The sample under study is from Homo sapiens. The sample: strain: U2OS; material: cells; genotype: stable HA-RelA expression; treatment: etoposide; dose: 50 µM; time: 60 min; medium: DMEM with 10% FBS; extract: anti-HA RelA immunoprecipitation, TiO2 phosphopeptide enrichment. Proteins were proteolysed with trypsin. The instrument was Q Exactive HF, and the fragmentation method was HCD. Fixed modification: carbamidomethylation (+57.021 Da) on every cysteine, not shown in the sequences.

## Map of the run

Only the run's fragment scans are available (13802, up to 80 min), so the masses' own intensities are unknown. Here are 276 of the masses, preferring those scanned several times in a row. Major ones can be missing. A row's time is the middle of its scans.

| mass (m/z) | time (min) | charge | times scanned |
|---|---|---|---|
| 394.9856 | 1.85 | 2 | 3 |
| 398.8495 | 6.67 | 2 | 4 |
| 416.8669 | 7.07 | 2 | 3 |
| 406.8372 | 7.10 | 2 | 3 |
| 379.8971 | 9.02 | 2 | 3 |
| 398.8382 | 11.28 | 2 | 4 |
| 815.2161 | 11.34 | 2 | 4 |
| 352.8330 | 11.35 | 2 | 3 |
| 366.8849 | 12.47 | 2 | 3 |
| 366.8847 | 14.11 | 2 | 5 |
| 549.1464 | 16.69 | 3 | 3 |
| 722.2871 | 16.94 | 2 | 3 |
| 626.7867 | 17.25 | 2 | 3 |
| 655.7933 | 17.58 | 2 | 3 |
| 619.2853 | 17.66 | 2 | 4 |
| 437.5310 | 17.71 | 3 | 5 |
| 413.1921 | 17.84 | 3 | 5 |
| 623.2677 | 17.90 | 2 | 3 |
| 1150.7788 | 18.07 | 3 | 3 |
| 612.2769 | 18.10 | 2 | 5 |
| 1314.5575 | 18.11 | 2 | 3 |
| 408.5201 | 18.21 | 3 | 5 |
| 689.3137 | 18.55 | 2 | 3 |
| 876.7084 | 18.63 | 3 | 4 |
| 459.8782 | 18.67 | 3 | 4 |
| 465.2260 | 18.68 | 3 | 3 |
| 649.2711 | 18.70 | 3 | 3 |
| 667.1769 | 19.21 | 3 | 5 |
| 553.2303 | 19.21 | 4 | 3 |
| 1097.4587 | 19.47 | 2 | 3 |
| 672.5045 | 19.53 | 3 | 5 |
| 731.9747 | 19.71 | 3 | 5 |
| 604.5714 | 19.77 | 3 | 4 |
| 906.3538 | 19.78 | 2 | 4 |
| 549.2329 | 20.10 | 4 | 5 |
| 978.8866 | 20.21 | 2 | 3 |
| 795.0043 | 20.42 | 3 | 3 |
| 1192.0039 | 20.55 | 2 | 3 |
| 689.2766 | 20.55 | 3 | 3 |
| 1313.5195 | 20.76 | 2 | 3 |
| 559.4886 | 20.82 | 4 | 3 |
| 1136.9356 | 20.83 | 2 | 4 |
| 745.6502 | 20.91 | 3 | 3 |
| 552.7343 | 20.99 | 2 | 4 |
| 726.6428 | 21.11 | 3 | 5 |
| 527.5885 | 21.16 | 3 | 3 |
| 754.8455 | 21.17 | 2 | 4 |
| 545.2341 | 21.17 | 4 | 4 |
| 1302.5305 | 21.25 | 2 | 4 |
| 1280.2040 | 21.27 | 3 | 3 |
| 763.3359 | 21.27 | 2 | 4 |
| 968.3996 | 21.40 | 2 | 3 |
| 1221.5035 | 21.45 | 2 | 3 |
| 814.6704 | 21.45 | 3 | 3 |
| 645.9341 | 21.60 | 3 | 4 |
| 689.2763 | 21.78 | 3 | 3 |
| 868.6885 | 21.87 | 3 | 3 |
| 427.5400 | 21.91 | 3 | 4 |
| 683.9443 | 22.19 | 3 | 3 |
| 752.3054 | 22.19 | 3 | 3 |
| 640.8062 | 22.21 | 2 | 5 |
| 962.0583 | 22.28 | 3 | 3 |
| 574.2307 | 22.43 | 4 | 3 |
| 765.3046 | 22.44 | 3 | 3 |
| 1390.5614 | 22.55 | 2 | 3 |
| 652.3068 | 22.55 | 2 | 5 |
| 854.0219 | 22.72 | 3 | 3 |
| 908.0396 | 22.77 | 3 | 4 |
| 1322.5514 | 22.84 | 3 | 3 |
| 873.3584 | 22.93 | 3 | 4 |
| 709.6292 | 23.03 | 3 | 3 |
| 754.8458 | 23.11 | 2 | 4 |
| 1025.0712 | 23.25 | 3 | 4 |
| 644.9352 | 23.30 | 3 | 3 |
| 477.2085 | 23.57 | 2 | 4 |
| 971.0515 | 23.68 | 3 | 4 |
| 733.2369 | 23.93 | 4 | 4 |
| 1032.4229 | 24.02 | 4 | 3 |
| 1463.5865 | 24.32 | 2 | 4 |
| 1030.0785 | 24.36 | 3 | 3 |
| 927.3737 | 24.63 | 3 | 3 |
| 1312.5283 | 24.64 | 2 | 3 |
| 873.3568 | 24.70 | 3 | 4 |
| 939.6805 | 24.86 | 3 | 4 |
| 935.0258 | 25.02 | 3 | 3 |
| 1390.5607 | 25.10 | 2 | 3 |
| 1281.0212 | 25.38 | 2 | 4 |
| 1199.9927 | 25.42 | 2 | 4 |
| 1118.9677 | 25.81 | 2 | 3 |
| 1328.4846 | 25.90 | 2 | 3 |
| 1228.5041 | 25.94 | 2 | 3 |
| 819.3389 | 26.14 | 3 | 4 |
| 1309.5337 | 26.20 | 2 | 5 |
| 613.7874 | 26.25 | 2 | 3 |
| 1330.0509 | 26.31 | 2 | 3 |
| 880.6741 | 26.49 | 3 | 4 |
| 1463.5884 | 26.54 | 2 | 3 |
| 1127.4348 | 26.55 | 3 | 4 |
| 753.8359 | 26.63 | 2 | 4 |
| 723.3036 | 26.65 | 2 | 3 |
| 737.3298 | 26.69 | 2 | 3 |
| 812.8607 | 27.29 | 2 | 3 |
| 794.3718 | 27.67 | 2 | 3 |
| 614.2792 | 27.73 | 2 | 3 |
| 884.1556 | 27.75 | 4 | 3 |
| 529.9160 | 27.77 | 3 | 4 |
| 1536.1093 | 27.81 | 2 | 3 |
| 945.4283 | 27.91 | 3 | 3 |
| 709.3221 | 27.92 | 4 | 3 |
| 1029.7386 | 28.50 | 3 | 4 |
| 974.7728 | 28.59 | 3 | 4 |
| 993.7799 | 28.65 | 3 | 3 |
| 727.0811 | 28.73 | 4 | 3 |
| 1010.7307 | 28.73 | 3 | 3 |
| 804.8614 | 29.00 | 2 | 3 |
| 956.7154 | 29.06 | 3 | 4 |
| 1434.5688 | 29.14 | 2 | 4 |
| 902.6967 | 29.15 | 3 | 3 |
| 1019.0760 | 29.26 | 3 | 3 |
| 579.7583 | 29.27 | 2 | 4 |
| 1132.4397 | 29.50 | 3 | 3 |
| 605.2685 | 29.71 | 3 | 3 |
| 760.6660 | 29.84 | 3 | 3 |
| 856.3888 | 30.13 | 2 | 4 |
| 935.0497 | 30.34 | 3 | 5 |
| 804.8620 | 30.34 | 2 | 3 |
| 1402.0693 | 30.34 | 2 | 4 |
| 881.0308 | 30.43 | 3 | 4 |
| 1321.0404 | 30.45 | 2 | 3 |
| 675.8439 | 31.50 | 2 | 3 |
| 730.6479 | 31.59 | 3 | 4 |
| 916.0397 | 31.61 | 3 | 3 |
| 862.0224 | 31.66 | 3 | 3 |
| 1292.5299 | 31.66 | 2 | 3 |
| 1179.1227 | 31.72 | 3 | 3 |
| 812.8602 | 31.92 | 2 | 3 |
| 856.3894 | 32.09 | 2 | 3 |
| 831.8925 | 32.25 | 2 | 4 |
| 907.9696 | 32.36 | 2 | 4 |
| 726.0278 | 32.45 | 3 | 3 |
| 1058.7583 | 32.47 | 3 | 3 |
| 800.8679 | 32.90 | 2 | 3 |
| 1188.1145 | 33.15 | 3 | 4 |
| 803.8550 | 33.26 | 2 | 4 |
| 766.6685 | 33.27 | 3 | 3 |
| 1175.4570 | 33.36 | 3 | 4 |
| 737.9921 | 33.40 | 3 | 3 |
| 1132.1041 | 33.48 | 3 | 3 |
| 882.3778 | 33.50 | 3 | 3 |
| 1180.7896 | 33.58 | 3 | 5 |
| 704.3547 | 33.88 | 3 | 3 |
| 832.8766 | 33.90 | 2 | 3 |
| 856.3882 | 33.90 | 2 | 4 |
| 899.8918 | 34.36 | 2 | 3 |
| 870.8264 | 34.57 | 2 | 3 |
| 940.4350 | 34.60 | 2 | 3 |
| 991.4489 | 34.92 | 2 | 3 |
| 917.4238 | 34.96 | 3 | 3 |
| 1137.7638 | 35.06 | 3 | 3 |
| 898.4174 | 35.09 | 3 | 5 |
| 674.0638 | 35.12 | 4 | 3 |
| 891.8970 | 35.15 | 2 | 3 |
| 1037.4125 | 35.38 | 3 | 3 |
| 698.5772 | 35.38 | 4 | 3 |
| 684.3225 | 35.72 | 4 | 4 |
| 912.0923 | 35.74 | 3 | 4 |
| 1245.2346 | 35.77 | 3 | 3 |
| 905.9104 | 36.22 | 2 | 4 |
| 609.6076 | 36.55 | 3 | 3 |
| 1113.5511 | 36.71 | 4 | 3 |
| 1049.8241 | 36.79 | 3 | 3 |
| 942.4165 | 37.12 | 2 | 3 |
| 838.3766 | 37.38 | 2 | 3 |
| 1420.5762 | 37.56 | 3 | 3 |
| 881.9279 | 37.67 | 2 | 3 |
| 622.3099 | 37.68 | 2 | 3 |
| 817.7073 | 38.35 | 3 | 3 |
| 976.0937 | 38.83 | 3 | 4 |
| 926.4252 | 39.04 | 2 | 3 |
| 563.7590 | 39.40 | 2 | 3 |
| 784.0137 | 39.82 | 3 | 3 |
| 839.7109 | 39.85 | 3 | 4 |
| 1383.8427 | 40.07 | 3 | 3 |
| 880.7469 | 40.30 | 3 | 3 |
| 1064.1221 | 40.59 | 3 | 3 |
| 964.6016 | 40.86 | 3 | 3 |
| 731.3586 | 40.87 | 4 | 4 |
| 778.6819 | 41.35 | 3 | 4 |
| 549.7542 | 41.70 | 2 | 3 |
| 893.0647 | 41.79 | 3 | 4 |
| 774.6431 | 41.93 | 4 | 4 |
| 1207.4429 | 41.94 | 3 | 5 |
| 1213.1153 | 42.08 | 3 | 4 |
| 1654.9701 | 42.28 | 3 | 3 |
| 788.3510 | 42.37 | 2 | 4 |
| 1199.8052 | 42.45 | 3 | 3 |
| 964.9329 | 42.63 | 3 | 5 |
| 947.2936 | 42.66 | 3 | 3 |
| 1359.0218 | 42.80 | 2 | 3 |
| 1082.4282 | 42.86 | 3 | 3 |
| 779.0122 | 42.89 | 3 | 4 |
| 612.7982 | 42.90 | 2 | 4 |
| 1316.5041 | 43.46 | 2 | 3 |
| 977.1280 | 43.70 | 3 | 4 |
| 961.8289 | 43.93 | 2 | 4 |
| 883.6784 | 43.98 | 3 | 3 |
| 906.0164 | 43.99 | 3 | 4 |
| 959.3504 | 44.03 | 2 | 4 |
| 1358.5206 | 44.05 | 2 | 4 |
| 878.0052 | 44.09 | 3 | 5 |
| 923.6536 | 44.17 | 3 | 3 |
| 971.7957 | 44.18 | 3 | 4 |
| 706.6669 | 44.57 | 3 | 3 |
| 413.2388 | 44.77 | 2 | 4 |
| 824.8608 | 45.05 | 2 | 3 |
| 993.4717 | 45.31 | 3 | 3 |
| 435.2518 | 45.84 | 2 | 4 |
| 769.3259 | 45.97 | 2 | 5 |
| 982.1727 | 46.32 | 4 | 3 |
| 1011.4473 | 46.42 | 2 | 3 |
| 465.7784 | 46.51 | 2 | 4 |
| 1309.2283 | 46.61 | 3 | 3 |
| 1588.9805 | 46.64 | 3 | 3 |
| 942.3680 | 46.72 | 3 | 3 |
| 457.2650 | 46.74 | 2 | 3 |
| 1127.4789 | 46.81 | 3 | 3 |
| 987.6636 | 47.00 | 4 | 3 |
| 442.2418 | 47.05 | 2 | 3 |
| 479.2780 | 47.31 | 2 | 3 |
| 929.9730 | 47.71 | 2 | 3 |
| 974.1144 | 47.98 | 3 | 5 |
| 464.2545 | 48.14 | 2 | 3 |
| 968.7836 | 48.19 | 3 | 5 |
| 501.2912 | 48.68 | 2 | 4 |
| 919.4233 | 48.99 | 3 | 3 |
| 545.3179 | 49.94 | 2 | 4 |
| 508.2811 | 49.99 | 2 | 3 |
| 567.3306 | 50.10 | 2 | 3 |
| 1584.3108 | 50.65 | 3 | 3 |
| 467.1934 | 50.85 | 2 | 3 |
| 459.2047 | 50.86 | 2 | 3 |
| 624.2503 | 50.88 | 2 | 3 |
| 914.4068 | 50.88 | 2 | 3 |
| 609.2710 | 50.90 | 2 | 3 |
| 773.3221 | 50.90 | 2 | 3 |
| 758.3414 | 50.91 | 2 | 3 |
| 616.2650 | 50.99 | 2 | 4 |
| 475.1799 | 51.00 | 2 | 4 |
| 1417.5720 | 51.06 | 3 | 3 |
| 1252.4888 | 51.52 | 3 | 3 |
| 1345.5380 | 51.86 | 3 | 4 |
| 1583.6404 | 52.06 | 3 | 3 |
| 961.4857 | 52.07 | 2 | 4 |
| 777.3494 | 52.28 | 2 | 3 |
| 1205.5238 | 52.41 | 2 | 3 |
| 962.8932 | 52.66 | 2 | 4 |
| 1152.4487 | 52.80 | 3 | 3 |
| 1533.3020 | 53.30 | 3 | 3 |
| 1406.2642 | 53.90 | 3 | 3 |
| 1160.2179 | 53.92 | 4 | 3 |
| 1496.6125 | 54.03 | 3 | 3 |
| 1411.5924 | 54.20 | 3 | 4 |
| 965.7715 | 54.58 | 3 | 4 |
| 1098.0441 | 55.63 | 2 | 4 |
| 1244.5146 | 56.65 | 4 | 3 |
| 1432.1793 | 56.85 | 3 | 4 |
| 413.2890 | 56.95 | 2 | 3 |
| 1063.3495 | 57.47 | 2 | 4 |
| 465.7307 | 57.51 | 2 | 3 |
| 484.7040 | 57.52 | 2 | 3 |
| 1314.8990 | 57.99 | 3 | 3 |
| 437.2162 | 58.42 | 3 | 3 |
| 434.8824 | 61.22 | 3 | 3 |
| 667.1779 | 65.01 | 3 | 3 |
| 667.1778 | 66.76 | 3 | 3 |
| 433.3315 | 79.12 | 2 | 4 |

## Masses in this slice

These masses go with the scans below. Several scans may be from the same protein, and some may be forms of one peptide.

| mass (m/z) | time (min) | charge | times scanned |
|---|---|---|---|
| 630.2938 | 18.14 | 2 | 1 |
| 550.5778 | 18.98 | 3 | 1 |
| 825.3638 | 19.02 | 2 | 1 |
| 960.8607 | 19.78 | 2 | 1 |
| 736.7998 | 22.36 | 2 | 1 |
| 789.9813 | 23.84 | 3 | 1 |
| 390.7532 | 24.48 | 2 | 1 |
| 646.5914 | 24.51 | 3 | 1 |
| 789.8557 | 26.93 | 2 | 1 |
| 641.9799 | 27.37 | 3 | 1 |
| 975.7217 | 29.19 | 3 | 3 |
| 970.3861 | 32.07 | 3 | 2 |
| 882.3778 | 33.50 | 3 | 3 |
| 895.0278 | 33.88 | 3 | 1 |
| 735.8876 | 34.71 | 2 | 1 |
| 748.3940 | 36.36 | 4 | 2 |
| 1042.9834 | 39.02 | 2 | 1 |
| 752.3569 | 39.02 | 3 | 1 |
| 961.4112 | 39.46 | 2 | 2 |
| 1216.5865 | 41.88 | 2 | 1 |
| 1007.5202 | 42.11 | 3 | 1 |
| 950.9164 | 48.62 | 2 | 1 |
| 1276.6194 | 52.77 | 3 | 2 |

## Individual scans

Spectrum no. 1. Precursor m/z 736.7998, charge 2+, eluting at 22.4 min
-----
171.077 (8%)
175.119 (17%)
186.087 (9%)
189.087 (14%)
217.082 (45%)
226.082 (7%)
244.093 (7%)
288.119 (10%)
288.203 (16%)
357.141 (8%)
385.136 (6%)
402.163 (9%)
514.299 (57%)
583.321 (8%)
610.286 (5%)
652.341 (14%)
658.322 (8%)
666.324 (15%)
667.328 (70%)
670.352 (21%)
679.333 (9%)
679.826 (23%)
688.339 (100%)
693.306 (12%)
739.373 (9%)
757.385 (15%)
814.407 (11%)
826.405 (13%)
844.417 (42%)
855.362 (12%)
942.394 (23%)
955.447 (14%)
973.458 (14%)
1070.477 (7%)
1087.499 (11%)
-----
Interpretation: TDANESSSS[+79.9663]PEIR
Probability: 0.98
Identified fragments:
- y1, 175.12
- int. AN, 186.09
- a2, 189.09
- b2, 217.08
- int. NE-H2O, 226.08
- int. NE, 244.09
- b3, 288.12
- y2, 288.20
- b4-NH3, 385.14
- b4, 402.16
- y4, 514.30
- y5-H3PO4, 583.32
- y6-H3PO4, 670.35
- y7-H3PO4, 757.39
- y8-H3PO4, 844.42
- y7, 855.36
- y8, 942.39
- y9-H3PO4, 973.46
- y10-H3PO4, 1087.50

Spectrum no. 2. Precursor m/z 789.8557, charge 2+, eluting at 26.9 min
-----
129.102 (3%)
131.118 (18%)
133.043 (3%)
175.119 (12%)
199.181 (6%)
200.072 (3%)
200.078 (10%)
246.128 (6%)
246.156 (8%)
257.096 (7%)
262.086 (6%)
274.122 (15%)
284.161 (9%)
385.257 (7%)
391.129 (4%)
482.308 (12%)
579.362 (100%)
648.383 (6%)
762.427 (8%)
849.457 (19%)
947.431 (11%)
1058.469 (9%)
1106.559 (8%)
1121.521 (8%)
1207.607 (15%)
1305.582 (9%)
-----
Interpretation: ICTEQSNS[+79.9663]PPPIR
Probability: 0.99
Identified fragments:
- C(cam) immonium, 133.04
- y1, 175.12
- a2, 246.13
- int. CT, 262.09
- b2, 274.12
- y3, 385.26
- int. CTE, 391.13
- y4, 482.31
- y5, 579.36
- y6-H3PO4, 648.38
- y7-H3PO4, 762.43
- y8-H3PO4, 849.46
- y8, 947.43
- y9-NH3, 1058.47
- y10-H3PO4, 1106.56
- y11-H3PO4, 1207.61
- y11, 1305.58

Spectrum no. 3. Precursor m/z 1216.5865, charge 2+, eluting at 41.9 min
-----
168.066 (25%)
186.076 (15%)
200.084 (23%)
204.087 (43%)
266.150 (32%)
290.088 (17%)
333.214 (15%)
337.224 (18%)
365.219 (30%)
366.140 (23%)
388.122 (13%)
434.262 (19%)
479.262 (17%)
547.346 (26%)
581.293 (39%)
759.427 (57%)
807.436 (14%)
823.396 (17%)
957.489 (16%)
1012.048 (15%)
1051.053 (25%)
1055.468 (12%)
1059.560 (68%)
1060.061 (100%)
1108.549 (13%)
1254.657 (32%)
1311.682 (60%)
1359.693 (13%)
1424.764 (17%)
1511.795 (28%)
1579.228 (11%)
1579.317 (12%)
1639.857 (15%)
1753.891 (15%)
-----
Interpretation: TDPPAVNGASLGPSIS[+79.9663]EPDLTSVK
Probability: 0.98
Identified fragments:
- int. PPA, 266.15
- y3, 333.21
- int. PPAV, 365.22
- y4, 434.26
- int. PPAVN, 479.26
- y5, 547.35
- b6, 581.29
- y7, 759.43
- b9, 823.40
- y9-H3PO4, 957.49
- y9, 1055.47
- y22-H3PO4 2+, 1059.56
- y22-H3PO4 2+ iso1, 1060.06
- y22 2+, 1108.55
- y12-H3PO4, 1254.66
- y13-H3PO4, 1311.68
- b15-H2O, 1359.69
- y14-H3PO4, 1424.76
- y15-H3PO4, 1511.80
- y17-H3PO4, 1639.86
- y18-H3PO4, 1753.89

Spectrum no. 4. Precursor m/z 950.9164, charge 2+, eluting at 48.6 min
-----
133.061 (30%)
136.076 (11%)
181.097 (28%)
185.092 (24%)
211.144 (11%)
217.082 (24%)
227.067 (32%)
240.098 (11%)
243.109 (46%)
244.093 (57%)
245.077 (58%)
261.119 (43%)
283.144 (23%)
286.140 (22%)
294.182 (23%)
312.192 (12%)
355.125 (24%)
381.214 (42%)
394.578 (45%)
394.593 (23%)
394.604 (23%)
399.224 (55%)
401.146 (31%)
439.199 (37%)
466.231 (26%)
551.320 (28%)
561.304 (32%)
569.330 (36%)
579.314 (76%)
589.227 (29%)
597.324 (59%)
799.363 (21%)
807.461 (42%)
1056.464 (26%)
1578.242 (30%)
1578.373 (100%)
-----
Interpretation: SPTPTLPLSTSS[+79.9663]FDEQN
Probability: 0.30
Not ruled out: SPTPTLPLS[+79.9663]TSSFDEQN (0.20); SPTPTLPLSTS[+79.9663]SFDEQN (0.20); SPTPTLPLST[+79.9663]SSFDEQN (0.15)
The fragments leave the site open.
Identified fragments (best match):
- y1, 133.06
- b2, 185.09
- y2-H2O, 243.11
- y2-NH3, 244.09
- y2, 261.12
- b3, 286.14
- int. PTL-H2O, 294.18
- int. PTL, 312.19
- int. PLST, 399.22
- b5-H2O, 466.23
- a6, 569.33
- b6-H2O, 579.31
- b6, 597.32
- b8, 807.46

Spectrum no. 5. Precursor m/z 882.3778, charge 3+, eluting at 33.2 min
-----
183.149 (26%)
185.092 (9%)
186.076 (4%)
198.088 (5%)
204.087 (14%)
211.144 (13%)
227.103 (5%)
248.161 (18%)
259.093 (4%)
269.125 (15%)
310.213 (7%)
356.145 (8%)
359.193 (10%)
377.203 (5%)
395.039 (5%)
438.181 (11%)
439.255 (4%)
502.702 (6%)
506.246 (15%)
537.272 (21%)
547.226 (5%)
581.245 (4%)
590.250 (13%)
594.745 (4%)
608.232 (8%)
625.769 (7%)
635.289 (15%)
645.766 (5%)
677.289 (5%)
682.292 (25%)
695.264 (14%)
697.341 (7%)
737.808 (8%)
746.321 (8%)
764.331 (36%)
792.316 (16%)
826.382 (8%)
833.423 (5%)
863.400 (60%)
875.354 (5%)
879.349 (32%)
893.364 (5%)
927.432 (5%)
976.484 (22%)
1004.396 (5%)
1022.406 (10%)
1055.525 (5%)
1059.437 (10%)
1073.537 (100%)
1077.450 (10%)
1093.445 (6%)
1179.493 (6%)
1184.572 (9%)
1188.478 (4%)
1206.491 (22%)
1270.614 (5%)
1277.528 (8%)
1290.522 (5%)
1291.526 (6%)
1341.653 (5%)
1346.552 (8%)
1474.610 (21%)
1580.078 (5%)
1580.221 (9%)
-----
Interpretation: [+42.0106]-AAPEEHDSPTEAS[+79.9663]QPIVEEEETK
Probability: 0.99
Identified fragments:
- int. PI-CO, 183.15
- b2, 185.09
- int. PI, 211.14
- int. PE, 227.10
- y2, 248.16
- int. EE, 259.09
- int. PIV, 310.21
- int. PEE, 356.15
- y3-H2O, 359.19
- y3, 377.20
- int. PIVE, 439.26
- y4, 506.25
- y9 2+, 537.27
- b11-H2O 2+, 594.75
- int. PEEHD, 608.23
- y5, 635.29
- b6, 677.29
- int. PEEHDS, 695.26
- int. PIVEEE, 697.34
- b14-H3PO4 2+, 737.81
- y6-H2O, 746.32
- y6, 764.33
- b7, 792.32
- y7, 863.40
- b8, 879.35
- y8, 976.48
- y9-H2O, 1055.53
- b10-H2O, 1059.44
- y9, 1073.54
- b10, 1077.45
- y10-NH3, 1184.57
- b11-H2O, 1188.48
- b11, 1206.49
- y11-H3PO4, 1270.61
- b12, 1277.53
- y12-H3PO4, 1341.65
- b13-H3PO4, 1346.55
- b14-H3PO4, 1474.61

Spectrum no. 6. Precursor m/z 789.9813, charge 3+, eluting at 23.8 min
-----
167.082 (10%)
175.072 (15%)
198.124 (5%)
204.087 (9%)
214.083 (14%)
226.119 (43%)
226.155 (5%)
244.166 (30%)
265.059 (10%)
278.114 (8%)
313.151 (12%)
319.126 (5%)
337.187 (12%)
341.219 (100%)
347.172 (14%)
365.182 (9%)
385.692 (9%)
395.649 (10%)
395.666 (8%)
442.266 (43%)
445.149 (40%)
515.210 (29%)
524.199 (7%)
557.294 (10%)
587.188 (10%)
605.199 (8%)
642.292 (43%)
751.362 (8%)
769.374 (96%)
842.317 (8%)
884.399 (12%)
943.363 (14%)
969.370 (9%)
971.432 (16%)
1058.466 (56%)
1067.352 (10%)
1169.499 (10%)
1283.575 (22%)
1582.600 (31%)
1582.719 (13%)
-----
Interpretation: SSGSSGCPS[+79.9663]PTPQSSDPDDTPPK
Probability: 0.75
Not ruled out: SSGSS[+79.9663]GCPSPTPQSSDPDDTPPK (0.15)
The fragments leave the site open.
Identified fragments (best match):
- b2, 175.07
- int. PQ-CO, 198.12
- b3-H2O, 214.08
- int. PQ, 226.12
- y2-H2O, 226.16
- y2, 244.17
- int. PS[+79.9663], 265.06
- int. PQS, 313.15
- b4, 319.13
- y3, 341.22
- y4, 442.27
- int. PQSSD, 515.21
- y5, 557.29
- b7-H2O, 605.20
- y12 2+, 642.29
- y7-H2O, 751.36
- y7, 769.37
- y8, 884.40
- y9, 971.43
- y10, 1058.47
- b11-H2O, 1067.35
- y11-NH3, 1169.50
- y12, 1283.58

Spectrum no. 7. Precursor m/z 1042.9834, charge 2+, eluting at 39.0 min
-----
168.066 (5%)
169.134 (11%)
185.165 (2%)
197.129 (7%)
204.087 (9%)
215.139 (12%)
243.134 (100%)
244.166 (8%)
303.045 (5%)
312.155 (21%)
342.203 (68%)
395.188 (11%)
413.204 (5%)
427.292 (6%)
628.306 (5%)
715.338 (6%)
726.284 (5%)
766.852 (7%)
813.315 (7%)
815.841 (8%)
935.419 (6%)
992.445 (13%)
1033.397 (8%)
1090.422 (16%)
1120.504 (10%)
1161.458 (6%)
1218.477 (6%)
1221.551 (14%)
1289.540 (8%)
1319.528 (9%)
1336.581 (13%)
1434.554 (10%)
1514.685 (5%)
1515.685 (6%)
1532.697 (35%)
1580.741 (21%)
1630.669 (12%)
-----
Interpretation: IEVLPVDTGAGGYSGNSGS[+79.9663]PK
Probability: 0.75
Not ruled out: IEVLPVDTGAGGYSGNS[+79.9663]GSPK (0.20)
The fragments leave the site open.
Identified fragments (best match):
- int. PV-CO, 169.13
- int. PV, 197.13
- a2, 215.14
- b2, 243.13
- y2, 244.17
- int. PVD, 312.16
- b3, 342.20
- int. PVDT, 413.20
- y7-H3PO4, 628.31
- y8-H3PO4, 715.34
- y7, 726.28
- y17-H3PO4 2+, 766.85
- y8, 813.32
- y17 2+, 815.84
- y10-H3PO4, 935.42
- y11-H3PO4, 992.45
- y10, 1033.40
- y11, 1090.42
- y13-H3PO4, 1120.50
- y12, 1161.46
- y13, 1218.48
- y14-H3PO4, 1221.55
- y14, 1319.53
- y15-H3PO4, 1336.58
- y15, 1434.55
- y17-H3PO4, 1532.70
- y17, 1630.67

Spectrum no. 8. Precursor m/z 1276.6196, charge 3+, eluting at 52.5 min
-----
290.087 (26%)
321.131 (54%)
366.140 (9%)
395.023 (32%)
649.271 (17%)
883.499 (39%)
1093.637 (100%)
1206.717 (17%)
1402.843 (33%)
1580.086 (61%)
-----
Interpretation: VSEPGTSSQQSDEILSESPS[+79.9663]PSDPVLPLPALIQEGR picked at isotope +1
Probability: 0.15
Not ruled out: VSEPGTSSQQSDEILSES[+79.9663]PSPSDPVLPLPALIQEGR picked at isotope +1 (0.15); VSEPGTSSQQSDEILSESPSPS[+79.9663]DPVLPLPALIQEGR picked at isotope +1 (0.05); none of these (0.65)
The fragments leave the site open.
Identified fragments (best match):
- y8, 883.50
- y10, 1093.64
- y11, 1206.72
- y13, 1402.84

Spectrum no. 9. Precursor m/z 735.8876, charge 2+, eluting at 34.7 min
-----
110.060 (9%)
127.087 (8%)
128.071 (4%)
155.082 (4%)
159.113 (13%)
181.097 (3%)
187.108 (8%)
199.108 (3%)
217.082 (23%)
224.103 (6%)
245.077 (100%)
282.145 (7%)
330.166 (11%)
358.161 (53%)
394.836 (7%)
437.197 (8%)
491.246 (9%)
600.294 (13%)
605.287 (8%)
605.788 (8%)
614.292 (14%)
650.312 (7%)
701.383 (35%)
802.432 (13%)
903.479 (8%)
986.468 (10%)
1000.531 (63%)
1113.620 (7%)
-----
Interpretation: DEILPTTPISEQK
Probability: 0.99
Identified fragments:
- int. PT-H2O, 181.10
- int. PT, 199.11
- a2, 217.08
- b2, 245.08
- a3, 330.17
- b3, 358.16
- y4, 491.25
- y6, 701.38
- y7, 802.43
- y8, 903.48
- y9, 1000.53
- y10, 1113.62

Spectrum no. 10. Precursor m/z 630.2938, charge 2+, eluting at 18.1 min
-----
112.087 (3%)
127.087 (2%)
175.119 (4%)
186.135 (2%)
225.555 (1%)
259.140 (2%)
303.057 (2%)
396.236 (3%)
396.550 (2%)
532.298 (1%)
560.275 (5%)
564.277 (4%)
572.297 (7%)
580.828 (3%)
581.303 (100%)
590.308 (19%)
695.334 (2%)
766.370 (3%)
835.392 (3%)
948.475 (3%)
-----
Interpretation: unidentified

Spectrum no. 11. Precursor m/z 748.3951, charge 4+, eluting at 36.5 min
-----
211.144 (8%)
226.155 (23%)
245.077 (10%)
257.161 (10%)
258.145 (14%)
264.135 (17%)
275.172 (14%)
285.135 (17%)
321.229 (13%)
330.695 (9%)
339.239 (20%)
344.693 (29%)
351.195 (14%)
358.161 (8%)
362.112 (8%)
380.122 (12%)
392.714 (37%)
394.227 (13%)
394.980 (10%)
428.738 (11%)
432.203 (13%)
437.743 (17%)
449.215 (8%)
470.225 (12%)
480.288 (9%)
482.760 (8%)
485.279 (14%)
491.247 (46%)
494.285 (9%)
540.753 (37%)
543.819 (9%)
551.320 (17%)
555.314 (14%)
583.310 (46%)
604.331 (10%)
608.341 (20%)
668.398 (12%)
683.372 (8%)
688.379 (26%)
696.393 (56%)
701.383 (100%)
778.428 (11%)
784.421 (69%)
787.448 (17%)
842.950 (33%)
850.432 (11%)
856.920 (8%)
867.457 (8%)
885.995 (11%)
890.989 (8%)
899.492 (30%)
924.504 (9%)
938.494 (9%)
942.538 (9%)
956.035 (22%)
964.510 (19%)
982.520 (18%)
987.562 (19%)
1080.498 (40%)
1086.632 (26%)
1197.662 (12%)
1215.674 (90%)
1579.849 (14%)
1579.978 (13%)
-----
Interpretation: KPLPDHVSIVEPKDEILPTT[+79.9663]PISEQK
Probability: 0.98
Identified fragments:
- int. PL, 211.14
- b2, 226.16
- int. DE, 245.08
- y2-H2O, 257.16
- y2-NH3, 258.15
- y2, 275.17
- b3-H2O, 321.23
- b3, 339.24
- b6 2+, 344.69
- y6 2+, 351.20
- int. DEI, 358.16
- int. PTT[+79.9663]-H2O, 362.11
- int. PTT[+79.9663], 380.12
- y7-H3PO4 2+, 392.71
- b7 2+, 394.23
- b8-H2O 2+, 428.74
- b8 2+, 437.74
- int. PDHV, 449.22
- int. EPKD, 470.23
- b9-H2O 2+, 485.28
- y4, 491.25
- b9 2+, 494.29
- y9 2+, 540.75
- b10 2+, 543.82
- b5, 551.32
- int. PKDEI, 583.31
- y5, 604.33
- b11 2+, 608.34
- y6-H2O, 683.37
- b6, 688.38
- int. PKDEIL, 696.39
- y6, 701.38
- b14 2+, 778.43
- y7-H3PO4, 784.42
- b7, 787.45
- b15 2+, 842.95
- b16 2+, 899.49
- b17 2+, 956.04
- y9-H3PO4, 982.52
- b9, 987.56
- y9, 1080.50
- b10, 1086.63
- b11-H2O, 1197.66
- b11, 1215.67

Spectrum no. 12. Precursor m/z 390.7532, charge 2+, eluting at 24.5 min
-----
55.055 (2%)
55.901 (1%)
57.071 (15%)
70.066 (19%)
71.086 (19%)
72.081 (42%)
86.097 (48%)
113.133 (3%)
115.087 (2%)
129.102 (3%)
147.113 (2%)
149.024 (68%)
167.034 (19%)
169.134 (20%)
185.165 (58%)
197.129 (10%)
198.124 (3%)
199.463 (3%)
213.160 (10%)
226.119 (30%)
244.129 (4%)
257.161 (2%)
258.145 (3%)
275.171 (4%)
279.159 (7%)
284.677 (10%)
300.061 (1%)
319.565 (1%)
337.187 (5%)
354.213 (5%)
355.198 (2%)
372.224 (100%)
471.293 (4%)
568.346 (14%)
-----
Interpretation: VLPVPQK
Probability: 0.90
Identified fragments:
- P immonium, 70.07
- V immonium, 72.08
- L/I immonium, 86.10
- y1-H2O, 129.10
- y1, 147.11
- int. PV-CO, 169.13
- a2, 185.17
- int. PV, 197.13
- int. PQ-CO, 198.12
- b2, 213.16
- int. PQ, 226.12
- y2-H2O, 257.16
- y2-NH3, 258.15
- y2, 275.17
- y5 2+, 284.68
- y3-H2O, 354.21
- y3-NH3, 355.20
- y3, 372.22
- y4, 471.29
- y5, 568.35

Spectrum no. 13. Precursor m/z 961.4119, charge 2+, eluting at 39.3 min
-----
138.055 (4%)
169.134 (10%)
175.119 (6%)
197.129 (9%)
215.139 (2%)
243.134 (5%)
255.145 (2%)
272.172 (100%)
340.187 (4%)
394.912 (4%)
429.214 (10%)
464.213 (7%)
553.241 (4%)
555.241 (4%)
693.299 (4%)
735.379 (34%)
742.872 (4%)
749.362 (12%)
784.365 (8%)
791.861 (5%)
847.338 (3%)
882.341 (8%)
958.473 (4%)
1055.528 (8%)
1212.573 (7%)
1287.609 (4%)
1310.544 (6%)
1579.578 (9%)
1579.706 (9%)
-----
Interpretation: LEPVYS[+79.9663]PPGS[+79.9663]PPPGDPR
Probability: 0.95
Identified fragments:
- int. PV-CO, 169.13
- y1, 175.12
- int. PV, 197.13
- a2, 215.14
- b2, 243.13
- y2-NH3, 255.15
- y2, 272.17
- b3, 340.19
- int. PPPGD, 464.21
- y13-H3PO4 2+, 693.30
- y7, 735.38
- y10-H3PO4, 958.47
- y11-H3PO4, 1055.53

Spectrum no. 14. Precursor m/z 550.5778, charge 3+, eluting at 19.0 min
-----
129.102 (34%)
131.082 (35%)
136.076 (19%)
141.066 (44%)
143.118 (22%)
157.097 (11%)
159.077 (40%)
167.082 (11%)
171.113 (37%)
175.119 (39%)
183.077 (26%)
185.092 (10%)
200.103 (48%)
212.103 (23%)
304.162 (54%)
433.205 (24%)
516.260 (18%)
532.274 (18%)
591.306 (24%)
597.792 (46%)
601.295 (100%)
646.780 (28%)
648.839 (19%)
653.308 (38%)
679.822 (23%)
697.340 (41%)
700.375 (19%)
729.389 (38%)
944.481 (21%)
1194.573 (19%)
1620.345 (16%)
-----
Interpretation: GTAQYSSQKS[+79.9663]VEER
Probability: 0.99
Identified fragments:
- a2, 131.08
- Y immonium, 136.08
- b2-H2O, 141.07
- b2, 159.08
- y1, 175.12
- int. AQ, 200.10
- b3-H2O, 212.10
- y2, 304.16
- y3, 433.21
- y9-H3PO4 2+, 516.26
- y4, 532.27
- y10-H3PO4 2+, 597.79
- y5-H3PO4, 601.30
- y10 2+, 646.78
- y12-H3PO4 2+, 697.34
- y6-H3PO4, 729.39
- y8-H3PO4, 944.48
- y10-H3PO4, 1194.57

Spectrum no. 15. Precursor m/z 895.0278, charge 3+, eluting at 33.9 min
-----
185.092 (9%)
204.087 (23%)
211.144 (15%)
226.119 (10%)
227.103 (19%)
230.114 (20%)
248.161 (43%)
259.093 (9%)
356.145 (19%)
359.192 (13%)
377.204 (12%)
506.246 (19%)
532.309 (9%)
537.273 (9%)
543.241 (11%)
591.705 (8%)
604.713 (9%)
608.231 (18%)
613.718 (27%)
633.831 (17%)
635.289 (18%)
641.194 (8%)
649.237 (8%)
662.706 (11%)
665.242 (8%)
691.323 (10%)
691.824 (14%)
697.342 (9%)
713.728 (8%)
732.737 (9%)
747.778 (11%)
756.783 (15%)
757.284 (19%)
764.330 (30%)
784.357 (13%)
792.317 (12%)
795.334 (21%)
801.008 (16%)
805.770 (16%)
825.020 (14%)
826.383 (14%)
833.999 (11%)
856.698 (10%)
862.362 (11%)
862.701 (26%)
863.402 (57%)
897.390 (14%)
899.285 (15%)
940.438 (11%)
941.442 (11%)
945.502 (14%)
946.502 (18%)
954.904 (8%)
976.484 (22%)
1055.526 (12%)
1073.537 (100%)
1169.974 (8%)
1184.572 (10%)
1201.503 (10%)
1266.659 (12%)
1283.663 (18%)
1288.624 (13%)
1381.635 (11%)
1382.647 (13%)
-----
Compared with scan 5, this peptide measures about 37.95 Da heavier. Shared peaks include that scan's y2, y3, y4, y6, y7, y8, y9 and y9 2+.
Interpretation: AAPEEHDS[+79.9663]PT[+79.9663]EASQPIVEEEETK
Probability: 0.90
Identified fragments:
- int. PI, 211.14
- int. QP, 226.12
- int. PE, 227.10
- y2, 248.16
- int. EE, 259.09
- int. PEE, 356.15
- y3-H2O, 359.19
- y3, 377.20
- y4, 506.25
- y9 2+, 537.27
- int. PEEHD, 608.23
- b11-H3PO4 2+, 613.72
- b12-H3PO4 2+, 649.24
- b11 2+, 662.71
- int. PIVEEE, 697.34
- b13-H2O 2+, 732.74
- b14-H3PO4 2+, 756.78
- b14-H3PO4 2+ iso1, 757.28
- y6, 764.33
- b14 2+, 805.77
- y7, 863.40
- b8-H2O, 899.29
- y8, 976.48
- y9-H2O, 1055.53
- y9, 1073.54
- y10-NH3, 1184.57
- y11, 1288.62

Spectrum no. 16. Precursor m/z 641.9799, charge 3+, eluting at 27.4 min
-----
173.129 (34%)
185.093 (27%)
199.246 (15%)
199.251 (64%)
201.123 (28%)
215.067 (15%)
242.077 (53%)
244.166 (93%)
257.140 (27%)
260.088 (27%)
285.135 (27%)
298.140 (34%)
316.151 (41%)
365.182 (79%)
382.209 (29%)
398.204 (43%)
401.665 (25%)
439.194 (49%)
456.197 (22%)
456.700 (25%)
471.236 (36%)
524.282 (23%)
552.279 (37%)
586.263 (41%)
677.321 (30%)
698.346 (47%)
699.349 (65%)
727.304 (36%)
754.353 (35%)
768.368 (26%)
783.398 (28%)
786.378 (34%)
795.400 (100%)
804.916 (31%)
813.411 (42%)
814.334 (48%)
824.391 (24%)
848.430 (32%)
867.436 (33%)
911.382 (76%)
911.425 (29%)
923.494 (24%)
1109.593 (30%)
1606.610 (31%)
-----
Interpretation: ISDVHFSVKPSASASS[+79.9663]PK
Probability: 0.80
Not ruled out: ISDVHFSVKPSASAS[+79.9663]SPK (0.10); ISDVHFSVKPSAS[+79.9663]ASSPK (0.10)
The fragments leave the site open.
Identified fragments (best match):
- a2, 173.13
- b2, 201.12
- y2, 244.17
- b3-H2O, 298.14
- b3, 316.15
- int. SDVH, 439.19
- y9 2+, 456.20
- y9 2+ iso1, 456.70
- int. VHFS, 471.24
- a5, 524.28
- b5, 552.28
- b6, 699.35
- y7, 727.30
- b7-H2O, 768.37
- b7, 786.38
- y9-H3PO4, 813.41
- y8, 814.33
- b8-H2O, 867.44
- y9, 911.38

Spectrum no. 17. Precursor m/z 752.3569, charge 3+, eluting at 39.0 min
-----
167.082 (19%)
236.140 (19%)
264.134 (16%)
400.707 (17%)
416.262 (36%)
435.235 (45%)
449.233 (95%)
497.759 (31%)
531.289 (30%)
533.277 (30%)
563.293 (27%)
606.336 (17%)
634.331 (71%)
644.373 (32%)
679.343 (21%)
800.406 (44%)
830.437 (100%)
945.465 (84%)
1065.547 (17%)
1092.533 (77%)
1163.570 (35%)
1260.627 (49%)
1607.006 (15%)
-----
Interpretation: APSGHLAPS[+79.9663]PPAFDGELDLQR
Probability: 0.99
Identified fragments:
- b9-H3PO4 2+, 400.71
- y3, 416.26
- b10-H3PO4 2+, 449.23
- b11-H3PO4 2+, 497.76
- y4, 531.29
- b12-H3PO4 2+, 533.28
- b6, 563.29
- a7, 606.34
- b7, 634.33
- y5, 644.37
- y12 2+, 679.34
- b9-H3PO4, 800.41
- y7, 830.44
- y8, 945.47
- b12-H3PO4, 1065.55
- y9, 1092.53
- y10, 1163.57
- y11, 1260.63

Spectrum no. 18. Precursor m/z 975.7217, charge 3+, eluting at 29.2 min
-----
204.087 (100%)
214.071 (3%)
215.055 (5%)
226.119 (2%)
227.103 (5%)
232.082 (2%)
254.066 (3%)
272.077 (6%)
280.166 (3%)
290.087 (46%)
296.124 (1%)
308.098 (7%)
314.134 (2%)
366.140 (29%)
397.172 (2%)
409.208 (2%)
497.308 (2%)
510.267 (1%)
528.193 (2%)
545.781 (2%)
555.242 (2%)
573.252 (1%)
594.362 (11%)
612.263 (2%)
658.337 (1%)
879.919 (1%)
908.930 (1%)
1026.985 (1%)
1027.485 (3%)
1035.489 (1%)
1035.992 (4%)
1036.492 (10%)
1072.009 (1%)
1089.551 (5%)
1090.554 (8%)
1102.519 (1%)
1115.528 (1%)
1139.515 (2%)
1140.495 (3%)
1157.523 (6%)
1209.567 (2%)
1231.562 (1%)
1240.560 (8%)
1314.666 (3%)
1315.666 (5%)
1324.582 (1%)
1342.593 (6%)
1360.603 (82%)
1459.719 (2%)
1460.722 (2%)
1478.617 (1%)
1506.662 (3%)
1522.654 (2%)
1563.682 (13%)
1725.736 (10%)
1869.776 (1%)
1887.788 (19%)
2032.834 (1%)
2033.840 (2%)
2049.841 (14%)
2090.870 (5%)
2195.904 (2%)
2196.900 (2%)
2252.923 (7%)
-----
Interpretation: none found

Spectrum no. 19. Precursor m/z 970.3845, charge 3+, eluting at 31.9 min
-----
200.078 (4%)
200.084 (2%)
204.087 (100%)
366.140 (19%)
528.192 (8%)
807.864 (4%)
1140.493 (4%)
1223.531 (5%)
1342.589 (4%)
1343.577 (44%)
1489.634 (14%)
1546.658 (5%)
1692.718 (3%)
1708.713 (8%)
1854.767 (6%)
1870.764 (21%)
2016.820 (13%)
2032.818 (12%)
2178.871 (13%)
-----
Interpretation: none found

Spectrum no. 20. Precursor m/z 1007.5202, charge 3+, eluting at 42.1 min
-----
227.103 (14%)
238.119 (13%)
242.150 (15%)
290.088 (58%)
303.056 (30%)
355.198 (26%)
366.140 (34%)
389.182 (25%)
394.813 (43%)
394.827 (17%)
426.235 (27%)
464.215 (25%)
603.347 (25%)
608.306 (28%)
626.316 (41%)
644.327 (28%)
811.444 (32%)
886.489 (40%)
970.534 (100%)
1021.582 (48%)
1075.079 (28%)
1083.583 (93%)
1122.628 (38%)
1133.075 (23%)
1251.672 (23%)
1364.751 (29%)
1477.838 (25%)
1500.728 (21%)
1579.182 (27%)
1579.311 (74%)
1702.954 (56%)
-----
Interpretation: AAESLTAIPEPAS[+79.9663]PQLLETPIHASQIQK
Probability: 0.90
Identified fragments:
- int. PE, 227.10
- int. QL, 242.15
- y5, 603.35
- b7-H2O, 626.32
- b7, 644.33
- y7, 811.44
- y16-H3PO4 2+, 886.49
- y18-H3PO4 2+, 970.53
- y9, 1021.58
- y20-H3PO4 2+, 1083.58
- y10, 1122.63
- y11, 1251.67
- y12, 1364.75
- y13, 1477.84
- y15, 1702.95

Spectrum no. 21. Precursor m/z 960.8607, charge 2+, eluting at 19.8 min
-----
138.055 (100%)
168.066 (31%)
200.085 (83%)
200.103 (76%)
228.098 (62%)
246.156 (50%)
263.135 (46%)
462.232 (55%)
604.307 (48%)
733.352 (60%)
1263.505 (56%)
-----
Interpretation: SSAQADSGSS[+79.9663]DDEAASEAR
Probability: 0.45
Not ruled out: SSAQADSGS[+79.9663]SDDEAASEAR (0.25); SSAQADS[+79.9663]GSSDDEAASEAR (0.20)
The fragments leave the site open.
Identified fragments (best match):
- int. AQ, 200.10
- b3-H2O, 228.10
- y2, 246.16
- y4, 462.23
- y6, 604.31
- y7, 733.35
- y13-H3PO4, 1263.51

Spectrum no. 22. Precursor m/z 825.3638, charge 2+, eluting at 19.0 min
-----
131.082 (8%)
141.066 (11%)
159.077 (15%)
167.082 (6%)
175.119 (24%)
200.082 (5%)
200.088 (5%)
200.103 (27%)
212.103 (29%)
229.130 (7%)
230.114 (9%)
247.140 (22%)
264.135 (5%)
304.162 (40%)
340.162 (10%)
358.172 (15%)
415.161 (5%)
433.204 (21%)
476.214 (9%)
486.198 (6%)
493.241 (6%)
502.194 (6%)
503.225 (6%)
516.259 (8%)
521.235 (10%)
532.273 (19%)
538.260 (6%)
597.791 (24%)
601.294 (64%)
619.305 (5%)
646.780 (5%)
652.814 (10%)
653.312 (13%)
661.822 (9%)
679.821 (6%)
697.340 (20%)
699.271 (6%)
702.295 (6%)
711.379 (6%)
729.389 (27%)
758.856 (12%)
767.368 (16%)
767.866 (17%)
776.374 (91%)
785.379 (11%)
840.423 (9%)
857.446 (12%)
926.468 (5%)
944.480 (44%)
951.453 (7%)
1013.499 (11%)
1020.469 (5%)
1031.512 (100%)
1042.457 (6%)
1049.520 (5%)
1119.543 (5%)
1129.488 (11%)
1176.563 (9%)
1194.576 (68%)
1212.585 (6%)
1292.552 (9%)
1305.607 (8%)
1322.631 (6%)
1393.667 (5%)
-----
The same neutral mass as scan 14, in a different charge state and at about the same time. Recurring here: scan 14's b2, y1, y2, y3, y4 and y10 2+.
Interpretation: GTAQYSSQKS[+79.9663]VEER
Probability: 0.99
Identified fragments:
- a2, 131.08
- b2-H2O, 141.07
- b2, 159.08
- y1, 175.12
- int. AQ, 200.10
- b3-H2O, 212.10
- b3, 230.11
- y2, 304.16
- b4-H2O, 340.16
- b4, 358.17
- y3, 433.20
- a5, 493.24
- b5-H2O, 503.23
- y9-H3PO4 2+, 516.26
- b5, 521.24
- y4, 532.27
- y10-H3PO4 2+, 597.79
- y5-H3PO4, 601.29
- y10 2+, 646.78
- y11-H3PO4 2+, 661.82
- y12-H3PO4 2+, 697.34
- y5, 699.27
- y11-NH3 2+, 702.30
- y6-H3PO4, 729.39
- parent-H3PO4 2+, 776.37
- y7-H3PO4, 857.45
- y8-H3PO4, 944.48
- b9, 951.45
- b10-H3PO4, 1020.47
- y9-H3PO4, 1031.51
- y8, 1042.46
- b11-H3PO4, 1119.54
- y9, 1129.49
- y10-H3PO4, 1194.58
- y10, 1292.55
- y11-H3PO4, 1322.63
- y12-H3PO4, 1393.67

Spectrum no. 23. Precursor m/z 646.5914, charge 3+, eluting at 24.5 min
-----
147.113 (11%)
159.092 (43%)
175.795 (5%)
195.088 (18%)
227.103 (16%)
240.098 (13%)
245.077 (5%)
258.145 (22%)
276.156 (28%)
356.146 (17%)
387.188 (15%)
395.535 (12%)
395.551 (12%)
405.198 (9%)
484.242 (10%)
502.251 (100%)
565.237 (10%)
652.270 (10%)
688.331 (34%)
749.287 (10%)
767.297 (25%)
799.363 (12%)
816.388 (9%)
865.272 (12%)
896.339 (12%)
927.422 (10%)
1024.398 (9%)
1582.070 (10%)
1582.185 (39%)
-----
Interpretation: GHTAS[+79.9663]ESDEQQWPEEK
Probability: 0.50
Not ruled out: GHT[+79.9663]ASESDEQQWPEEK (0.30); GHTASES[+79.9663]DEQQWPEEK (0.15)
The fragments leave the site open.
Identified fragments (best match):
- y1, 147.11
- W immonium, 159.09
- b2, 195.09
- int. PE, 227.10
- int. DE, 245.08
- y2-H2O, 258.15
- y2, 276.16
- int. PEE, 356.15
- y3-H2O, 387.19
- y3, 405.20
- y4-H2O, 484.24
- y4, 502.25
- b6-H3PO4, 565.24
- b7-H3PO4, 652.27
- y5, 688.33
- y6-NH3, 799.36
- y6, 816.39
- b8, 865.27
- y7-NH3, 927.42
- b10-H3PO4, 1024.40

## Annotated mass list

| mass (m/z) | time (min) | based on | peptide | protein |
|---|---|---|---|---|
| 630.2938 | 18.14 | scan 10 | unknown | - |
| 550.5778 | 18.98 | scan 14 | GTAQYSSQKS[+79.9663]VEER | PKP2 |
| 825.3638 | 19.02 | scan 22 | GTAQYSSQKS[+79.9663]VEER | PKP2 |
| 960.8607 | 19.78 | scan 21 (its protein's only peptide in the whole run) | SSAQADSGSS[+79.9663]DDEAASEAR (site uncertain) | IFRD2 (rests on one peptide) |
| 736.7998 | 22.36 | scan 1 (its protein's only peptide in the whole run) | TDANESSSS[+79.9663]PEIR | L3MBTL3 (rests on one peptide) |
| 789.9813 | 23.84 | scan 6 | SSGSSGCPS[+79.9663]PTPQSSDPDDTPPK (site uncertain) | CBX6 |
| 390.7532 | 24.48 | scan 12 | VLPVPQK | CSN2 of Bos taurus, a contaminant |
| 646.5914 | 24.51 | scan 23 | GHTAS[+79.9663]ESDEQQWPEEK (site uncertain) | PDS5B |
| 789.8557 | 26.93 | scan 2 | ICTEQSNS[+79.9663]PPPIR | PTPN14 |
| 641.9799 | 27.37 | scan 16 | ISDVHFSVKPSASASS[+79.9663]PK (site uncertain) | CBX6 |
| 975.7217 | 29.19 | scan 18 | unknown | - |
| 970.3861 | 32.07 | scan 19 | unknown | - |
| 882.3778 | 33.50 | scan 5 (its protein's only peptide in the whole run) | [+42.0106]-AAPEEHDSPTEAS[+79.9663]QPIVEEEETK | DDX47 (rests on one peptide) |
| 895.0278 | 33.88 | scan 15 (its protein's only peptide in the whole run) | AAPEEHDS[+79.9663]PT[+79.9663]EASQPIVEEEETK | DDX47 (rests on one peptide) |
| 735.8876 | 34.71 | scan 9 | DEILPTTPISEQK | RPS3 |
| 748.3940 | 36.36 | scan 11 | KPLPDHVSIVEPKDEILPTT[+79.9663]PISEQK | RPS3 |
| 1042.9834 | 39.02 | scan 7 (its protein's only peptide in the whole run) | IEVLPVDTGAGGYSGNSGS[+79.9663]PK (site uncertain) | USP6NL (rests on one peptide) |
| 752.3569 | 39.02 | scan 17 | APSGHLAPS[+79.9663]PPAFDGELDLQR | ZNF219 |
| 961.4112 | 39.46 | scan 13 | LEPVYS[+79.9663]PPGS[+79.9663]PPPGDPR | RPS6KA4 |
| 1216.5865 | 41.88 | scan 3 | TDPPAVNGASLGPSIS[+79.9663]EPDLTSVK | PTPN14 |
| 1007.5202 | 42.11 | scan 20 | AAESLTAIPEPAS[+79.9663]PQLLETPIHASQIQK | MDC1 |
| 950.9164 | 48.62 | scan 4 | SPTPTLPLSTSS[+79.9663]FDEQN (site uncertain) | PRR11 |
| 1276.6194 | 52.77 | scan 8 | VSEPGTSSQQSDEILSESPS[+79.9663]PSDPVLPLPALIQEGR picked at isotope +1 (only a guess) | SP110, if the peptide is right |

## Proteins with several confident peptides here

- Scans 2 and 3: 2 peptides of Tyrosine-protein phosphatase non-receptor type 14 (PTPN14, Q15678). These scans cover residues 307-319 and 794-817 of its 1187 residues.
- Scans 6 and 16: 2 peptides of Chromobox protein homolog 6 (CBX6, O95503). These scans cover residues 92-109 and 272-294 of its 412 residues.
- Scans 9 and 11: 2 peptides of Small ribosomal subunit protein uS3 (RPS3, P23396). These scans cover residues 202-227 of its 243 residues.